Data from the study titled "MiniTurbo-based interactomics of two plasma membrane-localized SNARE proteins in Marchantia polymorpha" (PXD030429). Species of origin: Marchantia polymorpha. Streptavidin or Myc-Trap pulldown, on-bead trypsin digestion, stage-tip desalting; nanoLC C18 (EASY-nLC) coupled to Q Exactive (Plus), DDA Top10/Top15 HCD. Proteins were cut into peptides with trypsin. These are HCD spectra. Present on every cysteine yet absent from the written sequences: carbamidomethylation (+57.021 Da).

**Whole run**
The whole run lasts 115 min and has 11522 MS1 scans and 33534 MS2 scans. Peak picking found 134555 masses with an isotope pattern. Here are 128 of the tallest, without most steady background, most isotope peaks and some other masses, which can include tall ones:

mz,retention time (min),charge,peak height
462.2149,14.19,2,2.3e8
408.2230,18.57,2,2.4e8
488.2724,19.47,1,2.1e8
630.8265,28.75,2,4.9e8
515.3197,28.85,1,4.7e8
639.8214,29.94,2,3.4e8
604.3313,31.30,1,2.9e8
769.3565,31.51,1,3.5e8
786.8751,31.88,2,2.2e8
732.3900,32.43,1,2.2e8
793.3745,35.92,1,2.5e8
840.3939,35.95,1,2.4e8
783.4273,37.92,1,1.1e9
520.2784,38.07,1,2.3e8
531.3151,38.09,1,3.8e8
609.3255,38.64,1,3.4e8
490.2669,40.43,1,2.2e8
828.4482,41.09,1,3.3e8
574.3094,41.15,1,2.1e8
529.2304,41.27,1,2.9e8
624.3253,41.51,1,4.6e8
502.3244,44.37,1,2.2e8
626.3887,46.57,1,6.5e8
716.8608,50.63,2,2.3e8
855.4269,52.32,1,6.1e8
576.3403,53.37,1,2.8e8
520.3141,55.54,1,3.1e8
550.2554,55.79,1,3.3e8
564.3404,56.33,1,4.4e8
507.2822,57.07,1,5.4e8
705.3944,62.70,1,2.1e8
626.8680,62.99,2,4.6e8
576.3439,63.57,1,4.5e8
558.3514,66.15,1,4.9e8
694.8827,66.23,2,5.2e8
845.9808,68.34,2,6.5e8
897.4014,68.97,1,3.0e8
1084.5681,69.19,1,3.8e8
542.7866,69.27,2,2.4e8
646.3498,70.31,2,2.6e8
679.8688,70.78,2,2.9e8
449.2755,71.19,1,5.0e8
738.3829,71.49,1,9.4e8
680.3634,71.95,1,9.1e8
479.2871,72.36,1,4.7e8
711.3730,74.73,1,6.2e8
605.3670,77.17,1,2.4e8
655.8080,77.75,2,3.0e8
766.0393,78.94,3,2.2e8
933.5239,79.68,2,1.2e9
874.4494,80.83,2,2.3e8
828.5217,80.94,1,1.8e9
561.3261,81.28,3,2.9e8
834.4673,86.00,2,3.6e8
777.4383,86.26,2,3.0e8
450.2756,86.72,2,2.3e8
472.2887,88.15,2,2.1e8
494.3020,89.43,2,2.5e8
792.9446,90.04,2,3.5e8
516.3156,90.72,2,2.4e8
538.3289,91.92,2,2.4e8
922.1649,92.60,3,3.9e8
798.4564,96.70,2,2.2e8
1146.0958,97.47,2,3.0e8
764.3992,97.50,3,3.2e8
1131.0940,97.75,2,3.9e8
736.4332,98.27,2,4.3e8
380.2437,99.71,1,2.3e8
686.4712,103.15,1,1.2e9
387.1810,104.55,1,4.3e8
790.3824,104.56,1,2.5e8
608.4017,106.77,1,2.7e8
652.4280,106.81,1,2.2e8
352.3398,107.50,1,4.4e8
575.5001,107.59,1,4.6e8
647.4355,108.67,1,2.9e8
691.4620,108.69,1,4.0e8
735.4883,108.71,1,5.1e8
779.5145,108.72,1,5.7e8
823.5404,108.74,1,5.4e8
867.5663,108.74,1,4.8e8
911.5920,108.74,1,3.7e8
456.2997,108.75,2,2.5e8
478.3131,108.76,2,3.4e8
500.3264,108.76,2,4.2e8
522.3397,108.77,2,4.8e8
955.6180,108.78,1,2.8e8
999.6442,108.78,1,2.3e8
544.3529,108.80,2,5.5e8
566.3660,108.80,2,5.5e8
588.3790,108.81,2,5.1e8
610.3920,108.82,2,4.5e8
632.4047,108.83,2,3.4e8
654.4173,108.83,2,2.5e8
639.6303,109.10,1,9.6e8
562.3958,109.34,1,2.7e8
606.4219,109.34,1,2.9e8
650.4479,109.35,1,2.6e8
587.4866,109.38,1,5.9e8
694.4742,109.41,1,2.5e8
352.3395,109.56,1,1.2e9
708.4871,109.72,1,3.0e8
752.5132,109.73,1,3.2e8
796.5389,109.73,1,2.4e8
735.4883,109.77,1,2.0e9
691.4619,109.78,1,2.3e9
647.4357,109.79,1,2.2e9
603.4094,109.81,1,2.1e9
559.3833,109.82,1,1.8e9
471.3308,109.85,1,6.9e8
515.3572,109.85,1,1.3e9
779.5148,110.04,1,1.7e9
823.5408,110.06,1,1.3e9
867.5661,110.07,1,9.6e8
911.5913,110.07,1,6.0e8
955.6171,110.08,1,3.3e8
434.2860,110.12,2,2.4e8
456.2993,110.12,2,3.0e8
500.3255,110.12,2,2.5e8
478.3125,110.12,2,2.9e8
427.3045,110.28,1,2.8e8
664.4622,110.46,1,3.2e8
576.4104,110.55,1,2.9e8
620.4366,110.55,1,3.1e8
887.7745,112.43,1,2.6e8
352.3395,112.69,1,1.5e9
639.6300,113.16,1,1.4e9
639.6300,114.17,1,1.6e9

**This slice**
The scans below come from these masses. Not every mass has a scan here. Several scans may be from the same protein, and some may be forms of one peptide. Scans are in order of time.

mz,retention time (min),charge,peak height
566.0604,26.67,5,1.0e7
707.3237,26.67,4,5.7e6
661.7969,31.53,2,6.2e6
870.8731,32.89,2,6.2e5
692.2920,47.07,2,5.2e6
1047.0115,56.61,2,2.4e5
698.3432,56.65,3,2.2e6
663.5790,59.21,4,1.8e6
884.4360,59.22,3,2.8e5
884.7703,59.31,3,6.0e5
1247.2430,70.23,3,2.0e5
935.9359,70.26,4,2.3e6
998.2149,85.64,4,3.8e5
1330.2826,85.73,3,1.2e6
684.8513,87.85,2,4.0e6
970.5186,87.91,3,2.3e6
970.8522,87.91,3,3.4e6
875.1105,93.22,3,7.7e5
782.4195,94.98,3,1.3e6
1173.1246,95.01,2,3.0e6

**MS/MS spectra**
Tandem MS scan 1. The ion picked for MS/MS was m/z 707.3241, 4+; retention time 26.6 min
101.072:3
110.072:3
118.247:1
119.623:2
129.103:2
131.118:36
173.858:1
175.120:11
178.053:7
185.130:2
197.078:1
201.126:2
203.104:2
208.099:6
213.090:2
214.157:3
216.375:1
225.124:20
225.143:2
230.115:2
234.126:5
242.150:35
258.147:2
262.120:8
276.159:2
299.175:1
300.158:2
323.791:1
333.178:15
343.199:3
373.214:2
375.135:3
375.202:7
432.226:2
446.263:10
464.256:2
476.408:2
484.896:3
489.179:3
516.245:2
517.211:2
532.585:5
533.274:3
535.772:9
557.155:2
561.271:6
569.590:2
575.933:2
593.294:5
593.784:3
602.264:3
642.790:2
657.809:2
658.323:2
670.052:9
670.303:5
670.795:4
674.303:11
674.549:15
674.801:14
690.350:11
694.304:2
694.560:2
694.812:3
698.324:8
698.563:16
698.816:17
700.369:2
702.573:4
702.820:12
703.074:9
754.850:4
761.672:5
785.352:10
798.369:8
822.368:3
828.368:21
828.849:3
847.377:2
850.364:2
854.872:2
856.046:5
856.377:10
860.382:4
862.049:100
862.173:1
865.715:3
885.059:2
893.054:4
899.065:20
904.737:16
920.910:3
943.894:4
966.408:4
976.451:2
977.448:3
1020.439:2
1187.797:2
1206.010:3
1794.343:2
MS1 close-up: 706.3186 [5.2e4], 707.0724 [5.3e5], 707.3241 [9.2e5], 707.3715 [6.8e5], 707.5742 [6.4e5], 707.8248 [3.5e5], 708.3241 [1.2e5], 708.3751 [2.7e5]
Possible sequences:
  LQTEASRAEDESGHEDRTDSGHIER isolated at M+1, 99%
Source protein: Uncharacterized protein (Mp_1g22270, A0AAF6AT26)
Fragment assignments: 862.049 y23+++; 242.150 b2; 828.368 y22+++; 225.124 b2-NH3; 904.737 y24+++; 702.820 precursor-NH3++++; 175.120 y1; 785.352 y21+++; 535.772 y9++; 703.074 precursor-NH3++++ isotope; 798.369 y14++; 593.294 y10++; 761.672 y20+++; 532.585 y14+++; 754.850 y13++; 702.573 precursor-H2O++++; 101.072 immonium Q; 110.072 immonium H; 214.157 a2; 343.199 b3; 1020.439 y18++; 657.809 y11++; 230.115 int(QT)

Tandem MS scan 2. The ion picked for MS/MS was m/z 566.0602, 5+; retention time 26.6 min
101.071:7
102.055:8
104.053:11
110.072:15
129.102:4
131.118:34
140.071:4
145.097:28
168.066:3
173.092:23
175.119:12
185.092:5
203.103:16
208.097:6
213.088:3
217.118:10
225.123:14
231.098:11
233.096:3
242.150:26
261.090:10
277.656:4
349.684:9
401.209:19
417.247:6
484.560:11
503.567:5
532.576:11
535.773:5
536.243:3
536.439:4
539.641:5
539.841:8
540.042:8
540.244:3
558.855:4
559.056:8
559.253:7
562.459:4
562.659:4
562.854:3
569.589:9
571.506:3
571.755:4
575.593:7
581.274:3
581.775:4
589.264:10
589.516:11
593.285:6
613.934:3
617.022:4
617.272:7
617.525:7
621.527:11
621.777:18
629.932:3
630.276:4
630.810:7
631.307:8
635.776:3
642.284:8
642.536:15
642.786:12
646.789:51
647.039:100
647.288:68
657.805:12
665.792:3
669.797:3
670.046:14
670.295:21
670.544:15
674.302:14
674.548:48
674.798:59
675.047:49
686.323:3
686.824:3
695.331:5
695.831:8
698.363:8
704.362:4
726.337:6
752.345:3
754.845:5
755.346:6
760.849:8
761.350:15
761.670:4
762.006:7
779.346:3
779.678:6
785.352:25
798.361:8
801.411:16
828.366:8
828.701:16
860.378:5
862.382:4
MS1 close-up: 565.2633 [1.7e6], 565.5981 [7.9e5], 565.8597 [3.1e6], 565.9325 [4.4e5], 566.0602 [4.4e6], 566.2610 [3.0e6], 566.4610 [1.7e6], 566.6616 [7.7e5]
Possible sequences:
  LQTEASRAEDESGHEDRTDSGHIER isolated at M+1, 99%
Source protein: Uncharacterized protein (Mp_1g22270, A0AAF6AT26)
Fragment assignments: 242.150 b2; 785.352 y21+++; 828.701 y22+++ isotope; 110.072 immonium H; 225.123 b2-NH3; 175.119 y1; 657.805 y11++; 532.576 y14+++; 484.560 y12+++; 349.684 y6++; 828.366 y22+++; 798.361 y14++; 102.055 immonium E; 698.363 y6; 575.593 y15+++; 101.071 immonium Q; 762.006 y20+++ isotope; 593.285 y10++; 417.247 y3; 755.346 y13++ isotope; 726.337 y12++; 535.773 y9++; 503.567 y13+++; 754.845 y13++; 562.659 precursor-NH3^5 isotope; 562.459 precursor-NH3^5; 277.656 y4++; 761.670 y20+++; 613.934 y16+++

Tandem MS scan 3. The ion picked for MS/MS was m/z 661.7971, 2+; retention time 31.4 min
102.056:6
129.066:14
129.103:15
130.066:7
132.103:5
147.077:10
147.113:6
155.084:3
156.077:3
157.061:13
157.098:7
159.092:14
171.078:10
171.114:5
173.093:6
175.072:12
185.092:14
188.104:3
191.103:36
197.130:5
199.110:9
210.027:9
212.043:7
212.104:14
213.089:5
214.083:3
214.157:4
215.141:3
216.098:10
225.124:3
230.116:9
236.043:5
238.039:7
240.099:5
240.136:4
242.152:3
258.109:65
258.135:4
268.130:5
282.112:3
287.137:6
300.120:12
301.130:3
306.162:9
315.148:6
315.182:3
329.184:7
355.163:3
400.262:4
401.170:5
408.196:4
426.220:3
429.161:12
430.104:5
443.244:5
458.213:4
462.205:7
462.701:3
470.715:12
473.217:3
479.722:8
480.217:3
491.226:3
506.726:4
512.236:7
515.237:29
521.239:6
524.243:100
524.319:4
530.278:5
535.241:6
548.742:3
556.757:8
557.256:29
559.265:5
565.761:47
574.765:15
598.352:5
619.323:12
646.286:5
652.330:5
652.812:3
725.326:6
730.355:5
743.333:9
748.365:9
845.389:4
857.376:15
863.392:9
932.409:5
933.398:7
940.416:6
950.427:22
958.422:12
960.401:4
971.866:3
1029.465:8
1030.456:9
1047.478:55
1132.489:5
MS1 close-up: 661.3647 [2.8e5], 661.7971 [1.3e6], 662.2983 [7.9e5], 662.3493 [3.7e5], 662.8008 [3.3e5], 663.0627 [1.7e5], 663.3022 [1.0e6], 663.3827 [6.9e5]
Possible sequences:
  SSTPSDEKWNTA, 99%
Source protein: Uncharacterized protein (Mp_1g22270, A0AAF6AT26)
Fragment assignments: 524.243 y9++; 258.109 b3-H2O; 1047.478 y9; 565.761 y10-H2O++; 191.103 y2; 557.256 int(PSDEK); 515.237 y9-H2O++; 950.427 y8; 574.765 y10++; 185.092 int(PS); 159.092 immonium W; 157.061 b2-H2O; 175.072 b2; 619.323 y5; 300.120 int(PSD); 429.161 int(PSDE); 216.098 int(NT); 147.077 a2; 863.392 y7; 1030.456 y9-NH3; 199.110 int(TP); 748.365 y6; 743.333 int(PSDEKW); 1029.465 y9-H2O; 157.098 int(PS-CO); 933.398 y8-NH3; 173.093 y2-H2O; 287.137 y3-H2O; 102.056 immonium E; 1132.489 b10; 171.114 int(TP-CO); 730.355 y6-H2O; 401.170 int(TPSD); 932.409 y8-H2O; 530.278 int(KWNT); 845.389 y7-H2O; 355.163 b4-H2O; 188.104 int(NT-CO); 473.217 y4-H2O; 491.226 y4; 301.130 int(WN); 282.112 int(PSD-H2O); 315.182 int(KW)

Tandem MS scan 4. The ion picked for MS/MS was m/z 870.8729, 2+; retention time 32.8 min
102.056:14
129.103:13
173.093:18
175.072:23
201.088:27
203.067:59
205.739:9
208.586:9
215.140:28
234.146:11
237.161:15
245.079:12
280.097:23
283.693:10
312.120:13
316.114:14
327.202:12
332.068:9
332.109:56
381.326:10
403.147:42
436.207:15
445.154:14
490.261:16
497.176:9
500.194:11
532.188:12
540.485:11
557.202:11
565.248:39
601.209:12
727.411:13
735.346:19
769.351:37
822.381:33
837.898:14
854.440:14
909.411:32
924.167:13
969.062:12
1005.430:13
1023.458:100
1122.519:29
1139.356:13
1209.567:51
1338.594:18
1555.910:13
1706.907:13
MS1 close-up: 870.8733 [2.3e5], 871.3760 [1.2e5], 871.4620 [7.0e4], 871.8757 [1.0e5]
Possible sequences:
  SDEAESVNSSGIEDSSK, 99%
Source protein: Uncharacterized protein (Mp_1g22270, A0AAF6AT26)
Fragment assignments: 1023.458 y10; 203.067 b2; 332.109 b3; 1209.567 y12; 403.147 b4; 565.248 y5; 822.381 y8; 909.411 y9; 1122.519 y11; 201.088 int(EA); 175.072 a2; 735.346 y7; 1338.594 y13; 173.093 int(EA-CO); 436.207 y4; 316.114 int(DEA); 102.056 immonium E; 445.154 int(DEAE); 1005.430 y10-H2O; 129.103 y1-H2O; 532.188 b5; 601.209 b6-H2O; 245.079 int(DE); 234.146 y2

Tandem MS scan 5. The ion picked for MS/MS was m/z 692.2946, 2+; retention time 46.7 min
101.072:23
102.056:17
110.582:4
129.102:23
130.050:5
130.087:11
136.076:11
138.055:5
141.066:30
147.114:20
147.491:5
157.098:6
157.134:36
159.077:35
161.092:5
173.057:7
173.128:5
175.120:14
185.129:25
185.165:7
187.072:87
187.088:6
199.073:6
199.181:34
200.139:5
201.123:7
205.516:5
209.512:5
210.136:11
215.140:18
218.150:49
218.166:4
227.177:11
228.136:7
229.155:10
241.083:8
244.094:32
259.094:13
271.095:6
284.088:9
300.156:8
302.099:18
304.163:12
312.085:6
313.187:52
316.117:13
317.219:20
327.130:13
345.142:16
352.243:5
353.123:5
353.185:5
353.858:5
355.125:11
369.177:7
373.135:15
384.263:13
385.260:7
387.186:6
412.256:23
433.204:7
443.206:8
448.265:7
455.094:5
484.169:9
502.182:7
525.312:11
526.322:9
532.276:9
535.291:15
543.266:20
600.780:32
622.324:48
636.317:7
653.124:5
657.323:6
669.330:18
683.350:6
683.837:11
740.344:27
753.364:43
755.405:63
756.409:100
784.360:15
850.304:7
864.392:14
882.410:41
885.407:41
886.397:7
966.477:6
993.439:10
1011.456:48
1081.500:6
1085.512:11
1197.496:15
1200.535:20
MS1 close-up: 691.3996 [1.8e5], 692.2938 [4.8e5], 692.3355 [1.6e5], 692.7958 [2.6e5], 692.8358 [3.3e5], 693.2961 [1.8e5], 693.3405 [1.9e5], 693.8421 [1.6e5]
Possible sequences:
  ADGEEEMSSMVAK, 99%
Source protein: Uncharacterized protein (Mp_1g22270, A0AAF6AT26)
Fragment assignments: 187.072 b2; 218.150 y2; 1011.456 y9; 622.324 y6; 753.364 y7; 882.410 y8; 159.077 a2; 244.094 b3; 129.102 y1-H2O; 147.114 y1; 317.219 y3; 302.099 int(DGE); 102.056 immonium E; 345.142 a4; 535.291 y5; 373.135 b4; 864.392 y8-H2O; 316.117 int(GEE); 130.087 y1-NH3; 355.125 b4-H2O; 993.439 y9-H2O; 284.088 int(DGE-H2O); 484.169 b5-H2O; 448.265 y4; 201.123 y2-NH3; 502.182 b5; 200.139 y2-H2O

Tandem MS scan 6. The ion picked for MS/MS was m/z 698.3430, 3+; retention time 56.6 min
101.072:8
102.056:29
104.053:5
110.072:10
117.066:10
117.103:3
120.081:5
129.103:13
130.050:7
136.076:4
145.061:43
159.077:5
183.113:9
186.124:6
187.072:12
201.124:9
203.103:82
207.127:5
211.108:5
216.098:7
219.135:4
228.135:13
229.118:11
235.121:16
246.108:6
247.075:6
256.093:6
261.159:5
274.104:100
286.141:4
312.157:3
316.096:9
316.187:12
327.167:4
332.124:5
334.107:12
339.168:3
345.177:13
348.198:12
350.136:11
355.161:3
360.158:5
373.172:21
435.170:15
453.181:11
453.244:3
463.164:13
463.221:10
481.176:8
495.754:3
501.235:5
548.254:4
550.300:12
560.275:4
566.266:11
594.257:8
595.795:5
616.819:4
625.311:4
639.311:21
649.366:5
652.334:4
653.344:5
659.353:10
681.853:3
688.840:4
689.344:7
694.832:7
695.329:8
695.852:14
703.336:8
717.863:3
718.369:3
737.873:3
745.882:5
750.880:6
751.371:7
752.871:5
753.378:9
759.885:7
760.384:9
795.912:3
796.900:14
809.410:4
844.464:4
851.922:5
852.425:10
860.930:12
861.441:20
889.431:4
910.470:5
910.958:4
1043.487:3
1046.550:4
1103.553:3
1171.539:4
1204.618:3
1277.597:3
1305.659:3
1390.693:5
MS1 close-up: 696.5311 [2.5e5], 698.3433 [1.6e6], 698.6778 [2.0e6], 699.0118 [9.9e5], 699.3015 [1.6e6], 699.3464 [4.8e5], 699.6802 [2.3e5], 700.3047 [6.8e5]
Possible sequences:
  SGEVQSAETSAGKPDVPHLPS, 99%
Source protein: Uncharacterized protein (Mp_1g22270, A0AAF6AT26)
Fragment assignments: 274.104 b3; 203.103 y2; 145.061 b2; 102.056 immonium E; 373.172 b4; 861.441 y8; 235.121 int(PH); 796.900 y16++; 228.135 int(VQ); 345.177 a4; 860.930 y17++; 550.300 y5; 316.187 y3; 187.072 int(GE); 229.118 int(EV); 659.353 int(PDVPHL); 110.072 immonium H; 117.066 a2; 852.425 y17-NH3++; 201.124 int(EV-CO); 753.378 y15++; 101.072 immonium Q; 216.098 int(QS); 246.108 a3; 186.124 int(GK); 256.093 b3-H2O; 910.470 y18++; 653.344 y13++; 211.108 int(EV-H2O); 501.235 b5; 851.922 y17-H2O++; 159.077 int(SA); 649.366 y6; 1046.550 y10; 286.141 int(GEV); 889.431 b18++; 355.161 b4-H2O; 718.369 y14++ isotope; 312.157 int(PDV); 1204.618 y12; 453.244 y4; 717.863 y14++; 1305.659 y13

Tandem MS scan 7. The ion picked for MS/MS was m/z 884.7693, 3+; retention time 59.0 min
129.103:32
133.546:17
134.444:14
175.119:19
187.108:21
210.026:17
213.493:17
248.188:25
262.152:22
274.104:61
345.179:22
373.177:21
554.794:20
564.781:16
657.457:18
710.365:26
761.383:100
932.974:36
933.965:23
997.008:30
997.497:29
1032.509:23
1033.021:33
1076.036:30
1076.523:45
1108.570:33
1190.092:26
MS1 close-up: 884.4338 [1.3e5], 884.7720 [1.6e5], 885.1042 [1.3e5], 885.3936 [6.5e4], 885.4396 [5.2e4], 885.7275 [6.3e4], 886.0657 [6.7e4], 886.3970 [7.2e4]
Possible sequences:
  SGEVQSAETSAGKPDVPHLPSVSESR isolated at M+1, 90%
Source protein: Uncharacterized protein (Mp_1g22270, A0AAF6AT26)
Fragment assignments: 761.383 y7; 274.104 b3; 1108.570 y10; 997.008 y19++; 1076.036 y21++; 710.365 y13++; 1032.509 y20++; 262.152 y2; 345.179 a4; 187.108 int(SV); 373.177 b4; 554.794 y10++; 175.119 y1

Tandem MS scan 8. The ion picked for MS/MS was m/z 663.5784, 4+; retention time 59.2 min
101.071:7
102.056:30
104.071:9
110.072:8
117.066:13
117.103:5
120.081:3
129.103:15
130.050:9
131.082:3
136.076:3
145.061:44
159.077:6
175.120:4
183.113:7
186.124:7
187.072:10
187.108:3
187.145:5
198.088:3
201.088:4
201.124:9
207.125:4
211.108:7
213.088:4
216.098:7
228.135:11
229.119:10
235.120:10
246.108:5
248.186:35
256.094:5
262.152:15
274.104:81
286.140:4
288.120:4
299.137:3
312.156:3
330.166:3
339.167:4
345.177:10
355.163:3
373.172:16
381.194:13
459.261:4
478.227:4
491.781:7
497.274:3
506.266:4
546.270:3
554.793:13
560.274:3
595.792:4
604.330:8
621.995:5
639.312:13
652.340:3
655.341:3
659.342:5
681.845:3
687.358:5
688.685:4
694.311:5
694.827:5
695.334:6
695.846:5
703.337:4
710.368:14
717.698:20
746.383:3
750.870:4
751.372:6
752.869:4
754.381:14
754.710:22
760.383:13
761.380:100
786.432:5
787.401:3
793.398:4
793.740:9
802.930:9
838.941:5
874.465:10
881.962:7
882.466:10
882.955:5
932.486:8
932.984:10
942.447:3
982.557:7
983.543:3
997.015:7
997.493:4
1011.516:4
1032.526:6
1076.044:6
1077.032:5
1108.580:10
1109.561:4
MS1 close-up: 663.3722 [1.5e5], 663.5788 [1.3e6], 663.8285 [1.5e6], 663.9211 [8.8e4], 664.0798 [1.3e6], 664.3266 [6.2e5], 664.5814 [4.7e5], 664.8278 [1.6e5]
Against scan 6, this peptide measures about 558.28 Da heavier. Shared peaks include that scan's b2, b3 and b4. Moved by the same mass, divided by the ion's charge: that scan's y2 to 761.380 (y7 here), y3 to 874.465 (y8 here), y4 to 1011.516 (y9 here), y5 to 1108.580 (y10 here), y13++ to 932.486 (y18++ here).
Possible sequences:
  SGEVQSAETSAGKPDVPHLPSVSESR, 99%
Source protein: Uncharacterized protein (Mp_1g22270, A0AAF6AT26)
Fragment assignments: 761.380 y7; 274.104 b3; 145.061 b2; 102.056 immonium E; 754.710 b23+++ isotope; 717.698 y21+++; 373.172 b4; 262.152 y2; 710.368 y13++; 754.381 b23+++; 117.066 a2; 381.194 y7++; 554.793 y10++; 760.383 y22+++; 228.135 int(VQ); 874.465 y8; 1108.580 y10; 187.072 int(GE); 235.120 int(PH); 932.984 y18++ isotope; 229.119 int(EV); 345.177 a4; 882.466 y17++ isotope; 201.124 int(EV-CO); 802.930 y15++; 110.072 immonium H; 932.486 y18++; 604.330 y11++; 186.124 int(GK); 997.015 y19++; 881.962 y17++; 211.108 int(EV-H2O); 216.098 int(QS); 101.071 immonium Q; 1032.526 y20++; 159.077 int(SA); 1076.044 y21++; 246.108 a3; 256.094 b3-H2O; 621.995 y18+++; 213.088 int(PD); 201.088 int(AE); 688.685 y20+++; 506.266 y9++; 207.125 int(PH-CO); 478.227 y4; 1011.516 y9; 793.398 y23+++; 288.120 int(SAE); 286.140 int(GEV); 175.120 y1; 355.163 b4-H2O; 560.274 y5-NH3; 131.082 int(SA-CO); 312.156 int(PDV); 187.108 int(SV); 198.088 int(QS-H2O); 546.270 int(PDVPH)

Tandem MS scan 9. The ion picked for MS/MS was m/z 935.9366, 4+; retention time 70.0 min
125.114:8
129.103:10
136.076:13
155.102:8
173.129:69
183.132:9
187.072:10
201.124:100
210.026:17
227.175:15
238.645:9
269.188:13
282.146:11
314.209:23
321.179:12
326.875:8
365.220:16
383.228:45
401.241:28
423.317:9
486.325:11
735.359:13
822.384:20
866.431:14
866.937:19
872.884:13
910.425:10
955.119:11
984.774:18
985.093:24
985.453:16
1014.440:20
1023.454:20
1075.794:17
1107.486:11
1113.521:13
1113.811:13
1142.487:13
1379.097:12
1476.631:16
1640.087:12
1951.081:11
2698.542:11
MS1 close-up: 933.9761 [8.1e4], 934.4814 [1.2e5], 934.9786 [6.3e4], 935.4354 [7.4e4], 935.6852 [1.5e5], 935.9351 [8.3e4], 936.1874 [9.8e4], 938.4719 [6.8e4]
Possible sequences:
  SLISLGESPVCTESSHVSKSDEAESVNSSGIEDSSK isolated at M+2, 90%
Source protein: Uncharacterized protein (Mp_1g22270, A0AAF6AT26)
Fragment assignments: 201.124 b2; 173.129 a2; 383.228 b4-H2O; 401.241 b4; 314.209 b3; 1023.454 y10; 822.384 y8; 984.774 y28+++; 1075.794 y31+++; 1476.631 y28++; 227.175 int(LI); 1142.487 y33+++; 735.359 y7; 321.179 y3; 187.072 int(GE); 129.103 y1-H2O

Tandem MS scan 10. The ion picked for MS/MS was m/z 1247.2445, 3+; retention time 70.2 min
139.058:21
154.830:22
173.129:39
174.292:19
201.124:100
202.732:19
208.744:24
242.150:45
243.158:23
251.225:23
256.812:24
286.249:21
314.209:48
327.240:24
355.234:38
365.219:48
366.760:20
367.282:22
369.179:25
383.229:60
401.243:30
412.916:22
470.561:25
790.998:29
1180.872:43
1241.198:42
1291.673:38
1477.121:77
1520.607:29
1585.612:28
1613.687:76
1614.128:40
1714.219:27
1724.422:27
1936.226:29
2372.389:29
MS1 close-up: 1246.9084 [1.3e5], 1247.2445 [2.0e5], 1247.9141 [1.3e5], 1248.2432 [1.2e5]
Possible sequences:
  SLISLGESPVCTESSHVSKSDEAESVNSSGIEDSSK isolated at M+1, 45%
  SLISLGESPVCTESSHVSKSDEAESVN[Deamidated]SSGIEDSSK, 10%
The extra dalton could be deamidation or an isotope peak.
Source protein: Uncharacterized protein (Mp_1g22270, A0AAF6AT26), if the peptide is right
Fragment assignments (best match): 201.124 b2; 383.229 b4-H2O; 314.209 b3; 173.129 a2; 401.243 b4

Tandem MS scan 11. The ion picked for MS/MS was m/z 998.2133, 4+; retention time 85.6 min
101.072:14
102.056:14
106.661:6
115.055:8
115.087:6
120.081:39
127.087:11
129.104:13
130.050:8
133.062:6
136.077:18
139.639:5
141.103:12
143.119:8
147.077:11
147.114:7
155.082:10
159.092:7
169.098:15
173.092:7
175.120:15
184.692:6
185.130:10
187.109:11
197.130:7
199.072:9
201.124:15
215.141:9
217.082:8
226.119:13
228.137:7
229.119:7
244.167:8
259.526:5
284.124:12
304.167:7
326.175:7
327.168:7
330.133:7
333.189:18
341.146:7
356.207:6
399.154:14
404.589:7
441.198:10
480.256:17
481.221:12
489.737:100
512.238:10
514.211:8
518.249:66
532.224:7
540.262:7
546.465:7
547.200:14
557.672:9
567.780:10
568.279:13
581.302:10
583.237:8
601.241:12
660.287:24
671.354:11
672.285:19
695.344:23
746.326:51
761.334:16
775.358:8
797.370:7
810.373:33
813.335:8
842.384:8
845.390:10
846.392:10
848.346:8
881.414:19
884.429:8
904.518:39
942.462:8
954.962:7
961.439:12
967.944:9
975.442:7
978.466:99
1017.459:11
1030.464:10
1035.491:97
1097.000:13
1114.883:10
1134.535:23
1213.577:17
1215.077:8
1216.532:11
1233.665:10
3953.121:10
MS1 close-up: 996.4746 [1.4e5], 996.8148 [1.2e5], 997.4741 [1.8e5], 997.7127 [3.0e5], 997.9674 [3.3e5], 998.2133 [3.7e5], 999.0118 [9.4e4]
Possible sequences:
  SSEDQITSGESIVVESFGTDKPLDDSEVGPADNTFSAR isolated at M+3, 90%
Source protein: Uncharacterized protein (Mp_1g22270, A0AAF6AT26)
Fragment assignments: 489.737 y9++; 978.466 y9; 1035.491 y10; 518.249 y10++; 120.081 immonium F; 810.373 y7; 660.287 b6; 695.344 y6; 881.414 y8; 333.189 y3; 480.256 y4; 1213.577 y23++; 761.334 b7; 169.098 int(PA); 175.120 y1; 201.124 int(SI); 101.072 immonium Q; 102.056 immonium E; 547.200 b5; 568.279 y11++ isotope; 226.119 int(GPA); 481.221 y9-NH3++; 141.103 int(PA-CO); 284.124 int(PAD); 961.439 y9-NH3; 147.077 a2; 127.087 int(GP-CO); 1017.459 y19++; 1216.532 b12-H2O; 155.082 int(GP); 567.780 y11++; 441.198 int(PLDD); 581.302 y5; 215.141 int(IT); 199.072 int(SE-H2O); 217.082 int(SE); 229.119 int(VE); 197.130 int(IT-H2O); 341.146 int(GPAD)

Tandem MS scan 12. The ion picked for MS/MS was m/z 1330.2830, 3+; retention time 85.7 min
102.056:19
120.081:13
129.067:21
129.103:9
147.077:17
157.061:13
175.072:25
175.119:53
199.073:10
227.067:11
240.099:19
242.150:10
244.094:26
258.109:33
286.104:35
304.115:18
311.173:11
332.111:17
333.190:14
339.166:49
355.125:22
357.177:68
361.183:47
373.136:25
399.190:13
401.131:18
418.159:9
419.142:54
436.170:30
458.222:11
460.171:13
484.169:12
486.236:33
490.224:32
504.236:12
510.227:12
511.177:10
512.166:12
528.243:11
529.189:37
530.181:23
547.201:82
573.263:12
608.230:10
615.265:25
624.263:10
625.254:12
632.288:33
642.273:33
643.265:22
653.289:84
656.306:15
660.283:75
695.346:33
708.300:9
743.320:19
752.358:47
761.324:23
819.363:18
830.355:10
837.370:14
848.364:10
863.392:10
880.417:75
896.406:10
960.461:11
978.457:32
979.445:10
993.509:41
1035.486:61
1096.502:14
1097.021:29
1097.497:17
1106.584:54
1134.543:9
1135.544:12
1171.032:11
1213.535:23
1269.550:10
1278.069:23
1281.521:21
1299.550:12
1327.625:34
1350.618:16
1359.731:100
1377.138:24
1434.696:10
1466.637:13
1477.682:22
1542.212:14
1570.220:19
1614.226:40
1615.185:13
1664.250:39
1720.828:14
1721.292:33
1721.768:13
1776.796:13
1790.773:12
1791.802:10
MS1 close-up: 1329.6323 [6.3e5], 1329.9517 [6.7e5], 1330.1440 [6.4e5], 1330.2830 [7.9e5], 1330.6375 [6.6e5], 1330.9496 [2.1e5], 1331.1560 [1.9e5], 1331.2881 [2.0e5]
Possible sequences:
  SSEDQITSGESIVVESFGTDKPLDDSEVGPADNTFSAR isolated at M+2, 99%
Source protein: Uncharacterized protein (Mp_1g22270, A0AAF6AT26)
Fragment assignments: 547.201 b5; 660.283 b6; 357.177 int(DQI); 1035.486 y10; 419.142 b4; 175.119 y1; 339.166 y6-H2O++; 1664.250 y32++; 529.189 b5-H2O; 286.104 b3-H2O; 1327.625 y25++; 642.273 b6-H2O; 695.346 y6; 632.288 a6; 978.457 y9; 244.094 int(DQ); 373.136 int(EDQ); 175.072 b2; 1377.138 y26++; 761.324 b7; 1213.535 y23++; 1278.069 y24++; 530.181 b5-NH3; 355.125 int(EDQ-H2O); 643.265 b6-NH3; 1570.220 y30++; 102.056 immonium E; 743.320 b7-H2O; 304.115 b3; 401.131 b4-H2O; 147.077 a2; 332.111 int(SED); 1350.618 y13; 333.190 y3; 1096.502 y21++; 1720.828 y33++; 157.061 b2-H2O; 120.081 immonium F; 1135.544 y11 isotope; 960.461 y9-H2O; 458.222 int(DQIT); 242.150 int(QI); 848.364 b8; 1269.550 y24-NH3++; 830.355 b8-H2O; 863.392 y8-H2O; 1134.543 y11

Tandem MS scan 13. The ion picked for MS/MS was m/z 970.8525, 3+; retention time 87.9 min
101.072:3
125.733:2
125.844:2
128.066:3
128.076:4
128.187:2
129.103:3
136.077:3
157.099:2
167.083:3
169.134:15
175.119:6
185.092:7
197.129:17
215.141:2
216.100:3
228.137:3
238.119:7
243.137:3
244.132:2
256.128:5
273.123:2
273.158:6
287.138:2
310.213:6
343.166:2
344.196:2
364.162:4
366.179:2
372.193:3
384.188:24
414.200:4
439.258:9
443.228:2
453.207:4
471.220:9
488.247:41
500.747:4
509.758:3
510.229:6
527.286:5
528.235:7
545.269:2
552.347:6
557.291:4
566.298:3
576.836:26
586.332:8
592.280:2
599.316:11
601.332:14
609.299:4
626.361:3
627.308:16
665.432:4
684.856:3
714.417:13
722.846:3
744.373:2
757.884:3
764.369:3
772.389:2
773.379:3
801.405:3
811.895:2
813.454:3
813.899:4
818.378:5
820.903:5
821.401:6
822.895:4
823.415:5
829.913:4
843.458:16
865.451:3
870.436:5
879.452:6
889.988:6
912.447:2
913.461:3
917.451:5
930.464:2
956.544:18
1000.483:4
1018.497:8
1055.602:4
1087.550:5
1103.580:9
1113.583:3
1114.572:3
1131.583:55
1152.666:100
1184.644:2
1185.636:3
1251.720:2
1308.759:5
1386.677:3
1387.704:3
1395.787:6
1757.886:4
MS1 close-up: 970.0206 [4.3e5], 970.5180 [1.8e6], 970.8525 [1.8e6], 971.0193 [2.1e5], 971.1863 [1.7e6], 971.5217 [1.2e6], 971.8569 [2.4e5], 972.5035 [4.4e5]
Possible sequences:
  SPTGGRFDVTIPSAQSGVPVIEIIPSER isolated at M+1, 99%
Source protein: Uncharacterized protein (Mp_1g22270, A0AAF6AT26)
Fragment assignments: 1152.666 y10; 1131.583 b11; 488.247 y4; 576.836 y10++; 384.188 int(PSAQ); 956.544 y8; 197.129 int(VP); 843.458 y7; 169.134 int(VP-CO); 601.332 y5; 714.417 y6; 471.220 y4-NH3; 439.258 int(PVIE); 1018.497 b10; 185.092 b2; 238.119 int(PTG-H2O); 310.213 int(PVI); 821.401 b17-NH3++; 889.988 y17++; 1395.787 y13; 175.119 y1; 879.452 b18++; 1308.759 y12; 256.128 int(PTG); 820.903 b17-H2O++; 917.451 b9; 870.436 b18-H2O++; 818.378 b8; 1000.483 b10-H2O; 1757.886 b18; 829.913 b17++; 557.291 b11-H2O++; 500.747 b10-H2O++; 757.884 b15++; 167.083 b2-H2O; 566.298 b11++; 216.100 int(QS); 684.856 b14-H2O++; 243.137 int(IE); 101.072 immonium Q; 509.758 b10++; 801.405 b16++; 157.099 a2; 343.166 b4; 215.141 int(TI); 287.138 y2-NH3

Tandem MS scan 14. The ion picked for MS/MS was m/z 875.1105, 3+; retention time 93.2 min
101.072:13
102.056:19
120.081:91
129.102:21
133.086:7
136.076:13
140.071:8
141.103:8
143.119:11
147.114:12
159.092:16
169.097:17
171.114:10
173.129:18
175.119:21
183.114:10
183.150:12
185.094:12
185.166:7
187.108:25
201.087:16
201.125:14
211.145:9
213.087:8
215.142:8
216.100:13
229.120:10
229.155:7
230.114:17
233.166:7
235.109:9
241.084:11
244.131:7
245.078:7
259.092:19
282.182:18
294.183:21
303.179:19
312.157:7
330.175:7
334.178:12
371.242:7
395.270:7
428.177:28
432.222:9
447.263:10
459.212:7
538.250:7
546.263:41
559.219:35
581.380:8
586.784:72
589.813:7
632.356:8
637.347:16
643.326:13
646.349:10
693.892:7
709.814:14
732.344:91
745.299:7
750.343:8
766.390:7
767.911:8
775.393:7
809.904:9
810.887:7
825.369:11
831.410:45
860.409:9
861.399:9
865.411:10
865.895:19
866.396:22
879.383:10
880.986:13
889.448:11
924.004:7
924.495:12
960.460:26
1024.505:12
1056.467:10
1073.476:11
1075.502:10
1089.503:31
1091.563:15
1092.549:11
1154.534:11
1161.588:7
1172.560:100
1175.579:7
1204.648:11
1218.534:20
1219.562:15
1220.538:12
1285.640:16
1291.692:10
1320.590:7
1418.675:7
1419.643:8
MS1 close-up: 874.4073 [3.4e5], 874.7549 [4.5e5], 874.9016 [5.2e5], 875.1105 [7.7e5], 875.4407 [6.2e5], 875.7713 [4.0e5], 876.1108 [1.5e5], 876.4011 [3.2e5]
Possible sequences:
  IPALYKEEFISIEEEVWNEQR isolated at M+1, 99%
Source protein: Uncharacterized protein (Mp_1g22270, A0AAF6AT26)
Fragment assignments: 120.081 immonium F; 732.344 y5; 831.410 y6; 546.263 y4; 1089.503 y8; 960.460 y7; 175.119 y1; 1218.534 y9; 303.179 y2; 102.056 immonium E; 282.182 b3; 159.092 immonium W; 637.347 b11-H2O++; 1091.563 b9; 101.072 immonium Q; 136.076 immonium Y; 183.150 a2; 1204.648 b10; 1291.692 b11; 646.349 b11++; 211.145 b2; 432.222 y3; 459.212 int(SIEE); 395.270 b4; 693.892 b12-H2O++; 1418.675 y11

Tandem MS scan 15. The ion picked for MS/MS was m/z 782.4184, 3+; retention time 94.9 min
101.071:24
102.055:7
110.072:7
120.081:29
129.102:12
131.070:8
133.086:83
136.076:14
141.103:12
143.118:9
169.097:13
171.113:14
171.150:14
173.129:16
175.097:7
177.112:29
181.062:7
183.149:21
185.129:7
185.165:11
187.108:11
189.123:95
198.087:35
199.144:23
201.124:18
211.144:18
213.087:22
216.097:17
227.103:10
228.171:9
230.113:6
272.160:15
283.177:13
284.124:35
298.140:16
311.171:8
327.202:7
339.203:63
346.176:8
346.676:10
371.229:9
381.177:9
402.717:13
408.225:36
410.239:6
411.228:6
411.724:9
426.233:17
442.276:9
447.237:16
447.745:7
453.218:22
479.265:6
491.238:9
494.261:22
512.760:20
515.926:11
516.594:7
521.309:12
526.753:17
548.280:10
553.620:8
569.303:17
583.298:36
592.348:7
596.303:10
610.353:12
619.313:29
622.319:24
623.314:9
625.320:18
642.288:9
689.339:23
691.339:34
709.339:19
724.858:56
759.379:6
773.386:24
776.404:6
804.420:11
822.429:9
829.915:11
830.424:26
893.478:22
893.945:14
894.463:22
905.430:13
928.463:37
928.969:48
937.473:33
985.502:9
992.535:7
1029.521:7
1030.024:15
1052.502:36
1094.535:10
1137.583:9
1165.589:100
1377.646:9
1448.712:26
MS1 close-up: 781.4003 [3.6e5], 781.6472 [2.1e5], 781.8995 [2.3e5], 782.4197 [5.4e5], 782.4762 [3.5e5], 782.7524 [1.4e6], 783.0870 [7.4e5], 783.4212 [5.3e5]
Possible sequences:
  APEILDHEFLPDAPIQSIAVVA, 99%
Source protein: Uncharacterized protein (Mp_1g22270, A0AAF6AT26)
Fragment assignments: 1165.589 b10; 189.123 y2; 339.203 int(PIQ); 724.858 b13++; 928.969 b17-NH3++; 928.463 b17-H2O++; 1052.502 b9; 583.298 b10++; 284.124 int(PDA); 937.473 b17++; 120.081 immonium F; 1448.712 b13; 101.071 immonium Q; 773.386 b14++; 622.319 int(PDAPIQ); 689.339 b12++; 494.261 int(PDAPI); 453.218 b8++; 526.753 b9++; 426.233 int(PIQS); 298.140 b3; 272.160 int(SIA); 1030.024 b19++ isotope; 893.945 b16++; 171.113 y2-H2O; 905.430 b8; 169.097 b2; 141.103 a2; 610.353 int(PIQSIA); 829.915 b15++; 371.229 int(SIAV); 1377.646 b12; 381.177 int(PDAP); 985.502 b18-NH3++; 1137.583 y21++; 1029.521 b19++; 102.055 immonium E; 110.072 immonium H; 776.404 b7; 411.228 b4; 479.265 int(ILDH); 410.239 int(APIQ)

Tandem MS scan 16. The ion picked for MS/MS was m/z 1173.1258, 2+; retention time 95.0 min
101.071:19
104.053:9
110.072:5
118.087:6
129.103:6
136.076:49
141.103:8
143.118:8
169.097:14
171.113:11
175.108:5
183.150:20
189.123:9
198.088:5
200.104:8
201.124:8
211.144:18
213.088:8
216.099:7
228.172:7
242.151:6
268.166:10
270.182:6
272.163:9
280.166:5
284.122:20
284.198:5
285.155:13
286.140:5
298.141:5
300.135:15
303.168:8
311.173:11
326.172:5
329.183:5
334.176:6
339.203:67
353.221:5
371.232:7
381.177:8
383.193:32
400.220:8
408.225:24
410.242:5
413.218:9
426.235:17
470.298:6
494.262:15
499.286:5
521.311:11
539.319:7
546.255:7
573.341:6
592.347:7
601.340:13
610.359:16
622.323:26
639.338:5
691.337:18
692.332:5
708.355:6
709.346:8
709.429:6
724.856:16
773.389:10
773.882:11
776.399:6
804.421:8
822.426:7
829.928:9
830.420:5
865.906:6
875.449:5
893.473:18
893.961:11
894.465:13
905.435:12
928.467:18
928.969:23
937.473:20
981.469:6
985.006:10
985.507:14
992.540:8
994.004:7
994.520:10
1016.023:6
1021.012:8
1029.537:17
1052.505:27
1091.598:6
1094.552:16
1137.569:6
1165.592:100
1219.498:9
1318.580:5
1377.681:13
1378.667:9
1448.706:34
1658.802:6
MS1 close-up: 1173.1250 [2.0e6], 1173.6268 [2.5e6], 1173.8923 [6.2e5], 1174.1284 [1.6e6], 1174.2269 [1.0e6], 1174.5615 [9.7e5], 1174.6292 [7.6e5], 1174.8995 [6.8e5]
The same neutral mass as scan 15, in a different charge state and at about the same time. Recurring here: that scan's b13, b13++, b14++, b15++, b16++, b17++, b19++ and y2.
Possible sequences:
  APEILDHEFLPDAPIQSIAVVA, 99%
Source protein: Uncharacterized protein (Mp_1g22270, A0AAF6AT26)
Fragment assignments: 1165.592 b10; 339.203 int(PIQ); 1448.706 b13; 1052.505 b9; 622.323 int(PDAPIQ); 928.969 b17-NH3++; 284.122 int(PDA); 937.473 b17++; 101.071 immonium Q; 928.467 b17-H2O++; 1029.537 b19++; 426.235 int(PIQS); 610.359 int(PIQSIA); 724.856 b13++; 494.262 int(PDAPI); 169.097 b2; 985.507 b18-NH3++; 894.465 b16++ isotope; 1377.681 b12; 905.435 b8; 171.113 y2-H2O; 893.961 b16++; 311.173 int(IQS-H2O); 773.389 b14++; 985.006 b18-H2O++; 272.163 int(SIA); 189.123 y2; 829.928 b15++; 381.177 int(PDAP); 400.220 int(QSIA); 1021.012 b19-NH3++; 141.103 a2; 539.319 int(PIQSI); 371.232 int(SIAV); 994.004 b18++; 776.399 b7; 270.182 y3-H2O; 326.172 int(LPD); 110.072 immonium H; 284.198 int(IAV); 639.338 b6; 410.242 int(APIQ); 298.141 b3; 329.183 int(IQS)

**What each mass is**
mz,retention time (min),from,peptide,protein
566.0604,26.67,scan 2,LQTEASRAEDESGHEDRTDSGHIER isolated at M+1,Uncharacterized protein (A0AAF6AT26)
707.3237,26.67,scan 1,LQTEASRAEDESGHEDRTDSGHIER isolated at M+1,Uncharacterized protein (A0AAF6AT26)
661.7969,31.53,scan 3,SSTPSDEKWNTA,Uncharacterized protein (A0AAF6AT26)
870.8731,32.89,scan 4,SDEAESVNSSGIEDSSK,Uncharacterized protein (A0AAF6AT26)
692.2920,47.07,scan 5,ADGEEEMSSMVAK,Uncharacterized protein (A0AAF6AT26)
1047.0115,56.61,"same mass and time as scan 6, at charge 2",SGEVQSAETSAGKPDVPHLPS,Uncharacterized protein (A0AAF6AT26)
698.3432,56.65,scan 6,SGEVQSAETSAGKPDVPHLPS,Uncharacterized protein (A0AAF6AT26)
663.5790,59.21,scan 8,SGEVQSAETSAGKPDVPHLPSVSESR,Uncharacterized protein (A0AAF6AT26)
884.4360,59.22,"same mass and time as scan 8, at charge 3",SGEVQSAETSAGKPDVPHLPSVSESR,Uncharacterized protein (A0AAF6AT26)
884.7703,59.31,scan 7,SGEVQSAETSAGKPDVPHLPSVSESR isolated at M+1,Uncharacterized protein (A0AAF6AT26)
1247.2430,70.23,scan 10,SLISLGESPVCTESSHVSKSDEAESVNSSGIEDSSK isolated at M+1 (only a guess),"Uncharacterized protein (A0AAF6AT26), if the peptide is right"
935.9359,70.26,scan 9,SLISLGESPVCTESSHVSKSDEAESVNSSGIEDSSK isolated at M+2,Uncharacterized protein (A0AAF6AT26)
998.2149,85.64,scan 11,SSEDQITSGESIVVESFGTDKPLDDSEVGPADNTFSAR isolated at M+3,Uncharacterized protein (A0AAF6AT26)
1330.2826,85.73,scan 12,SSEDQITSGESIVVESFGTDKPLDDSEVGPADNTFSAR isolated at M+2,Uncharacterized protein (A0AAF6AT26)
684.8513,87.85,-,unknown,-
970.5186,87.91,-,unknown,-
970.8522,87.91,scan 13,SPTGGRFDVTIPSAQSGVPVIEIIPSER isolated at M+1,Uncharacterized protein (A0AAF6AT26)
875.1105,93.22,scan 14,IPALYKEEFISIEEEVWNEQR isolated at M+1,Uncharacterized protein (A0AAF6AT26)
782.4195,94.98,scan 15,APEILDHEFLPDAPIQSIAVVA,Uncharacterized protein (A0AAF6AT26)
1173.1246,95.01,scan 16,APEILDHEFLPDAPIQSIAVVA,Uncharacterized protein (A0AAF6AT26)

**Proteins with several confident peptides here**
- Scans 1, 2, 3, 4, 5, 6, 7, 8, 9, 11, 12, 13, 14, 15 and 16: 11 peptides of Uncharacterized protein (Mp_1g22270, A0AAF6AT26). These scans cover residues 2627-2699, 2705-2824 and 2891-2918 of its 3161 residues. Scan 10 may belong here too.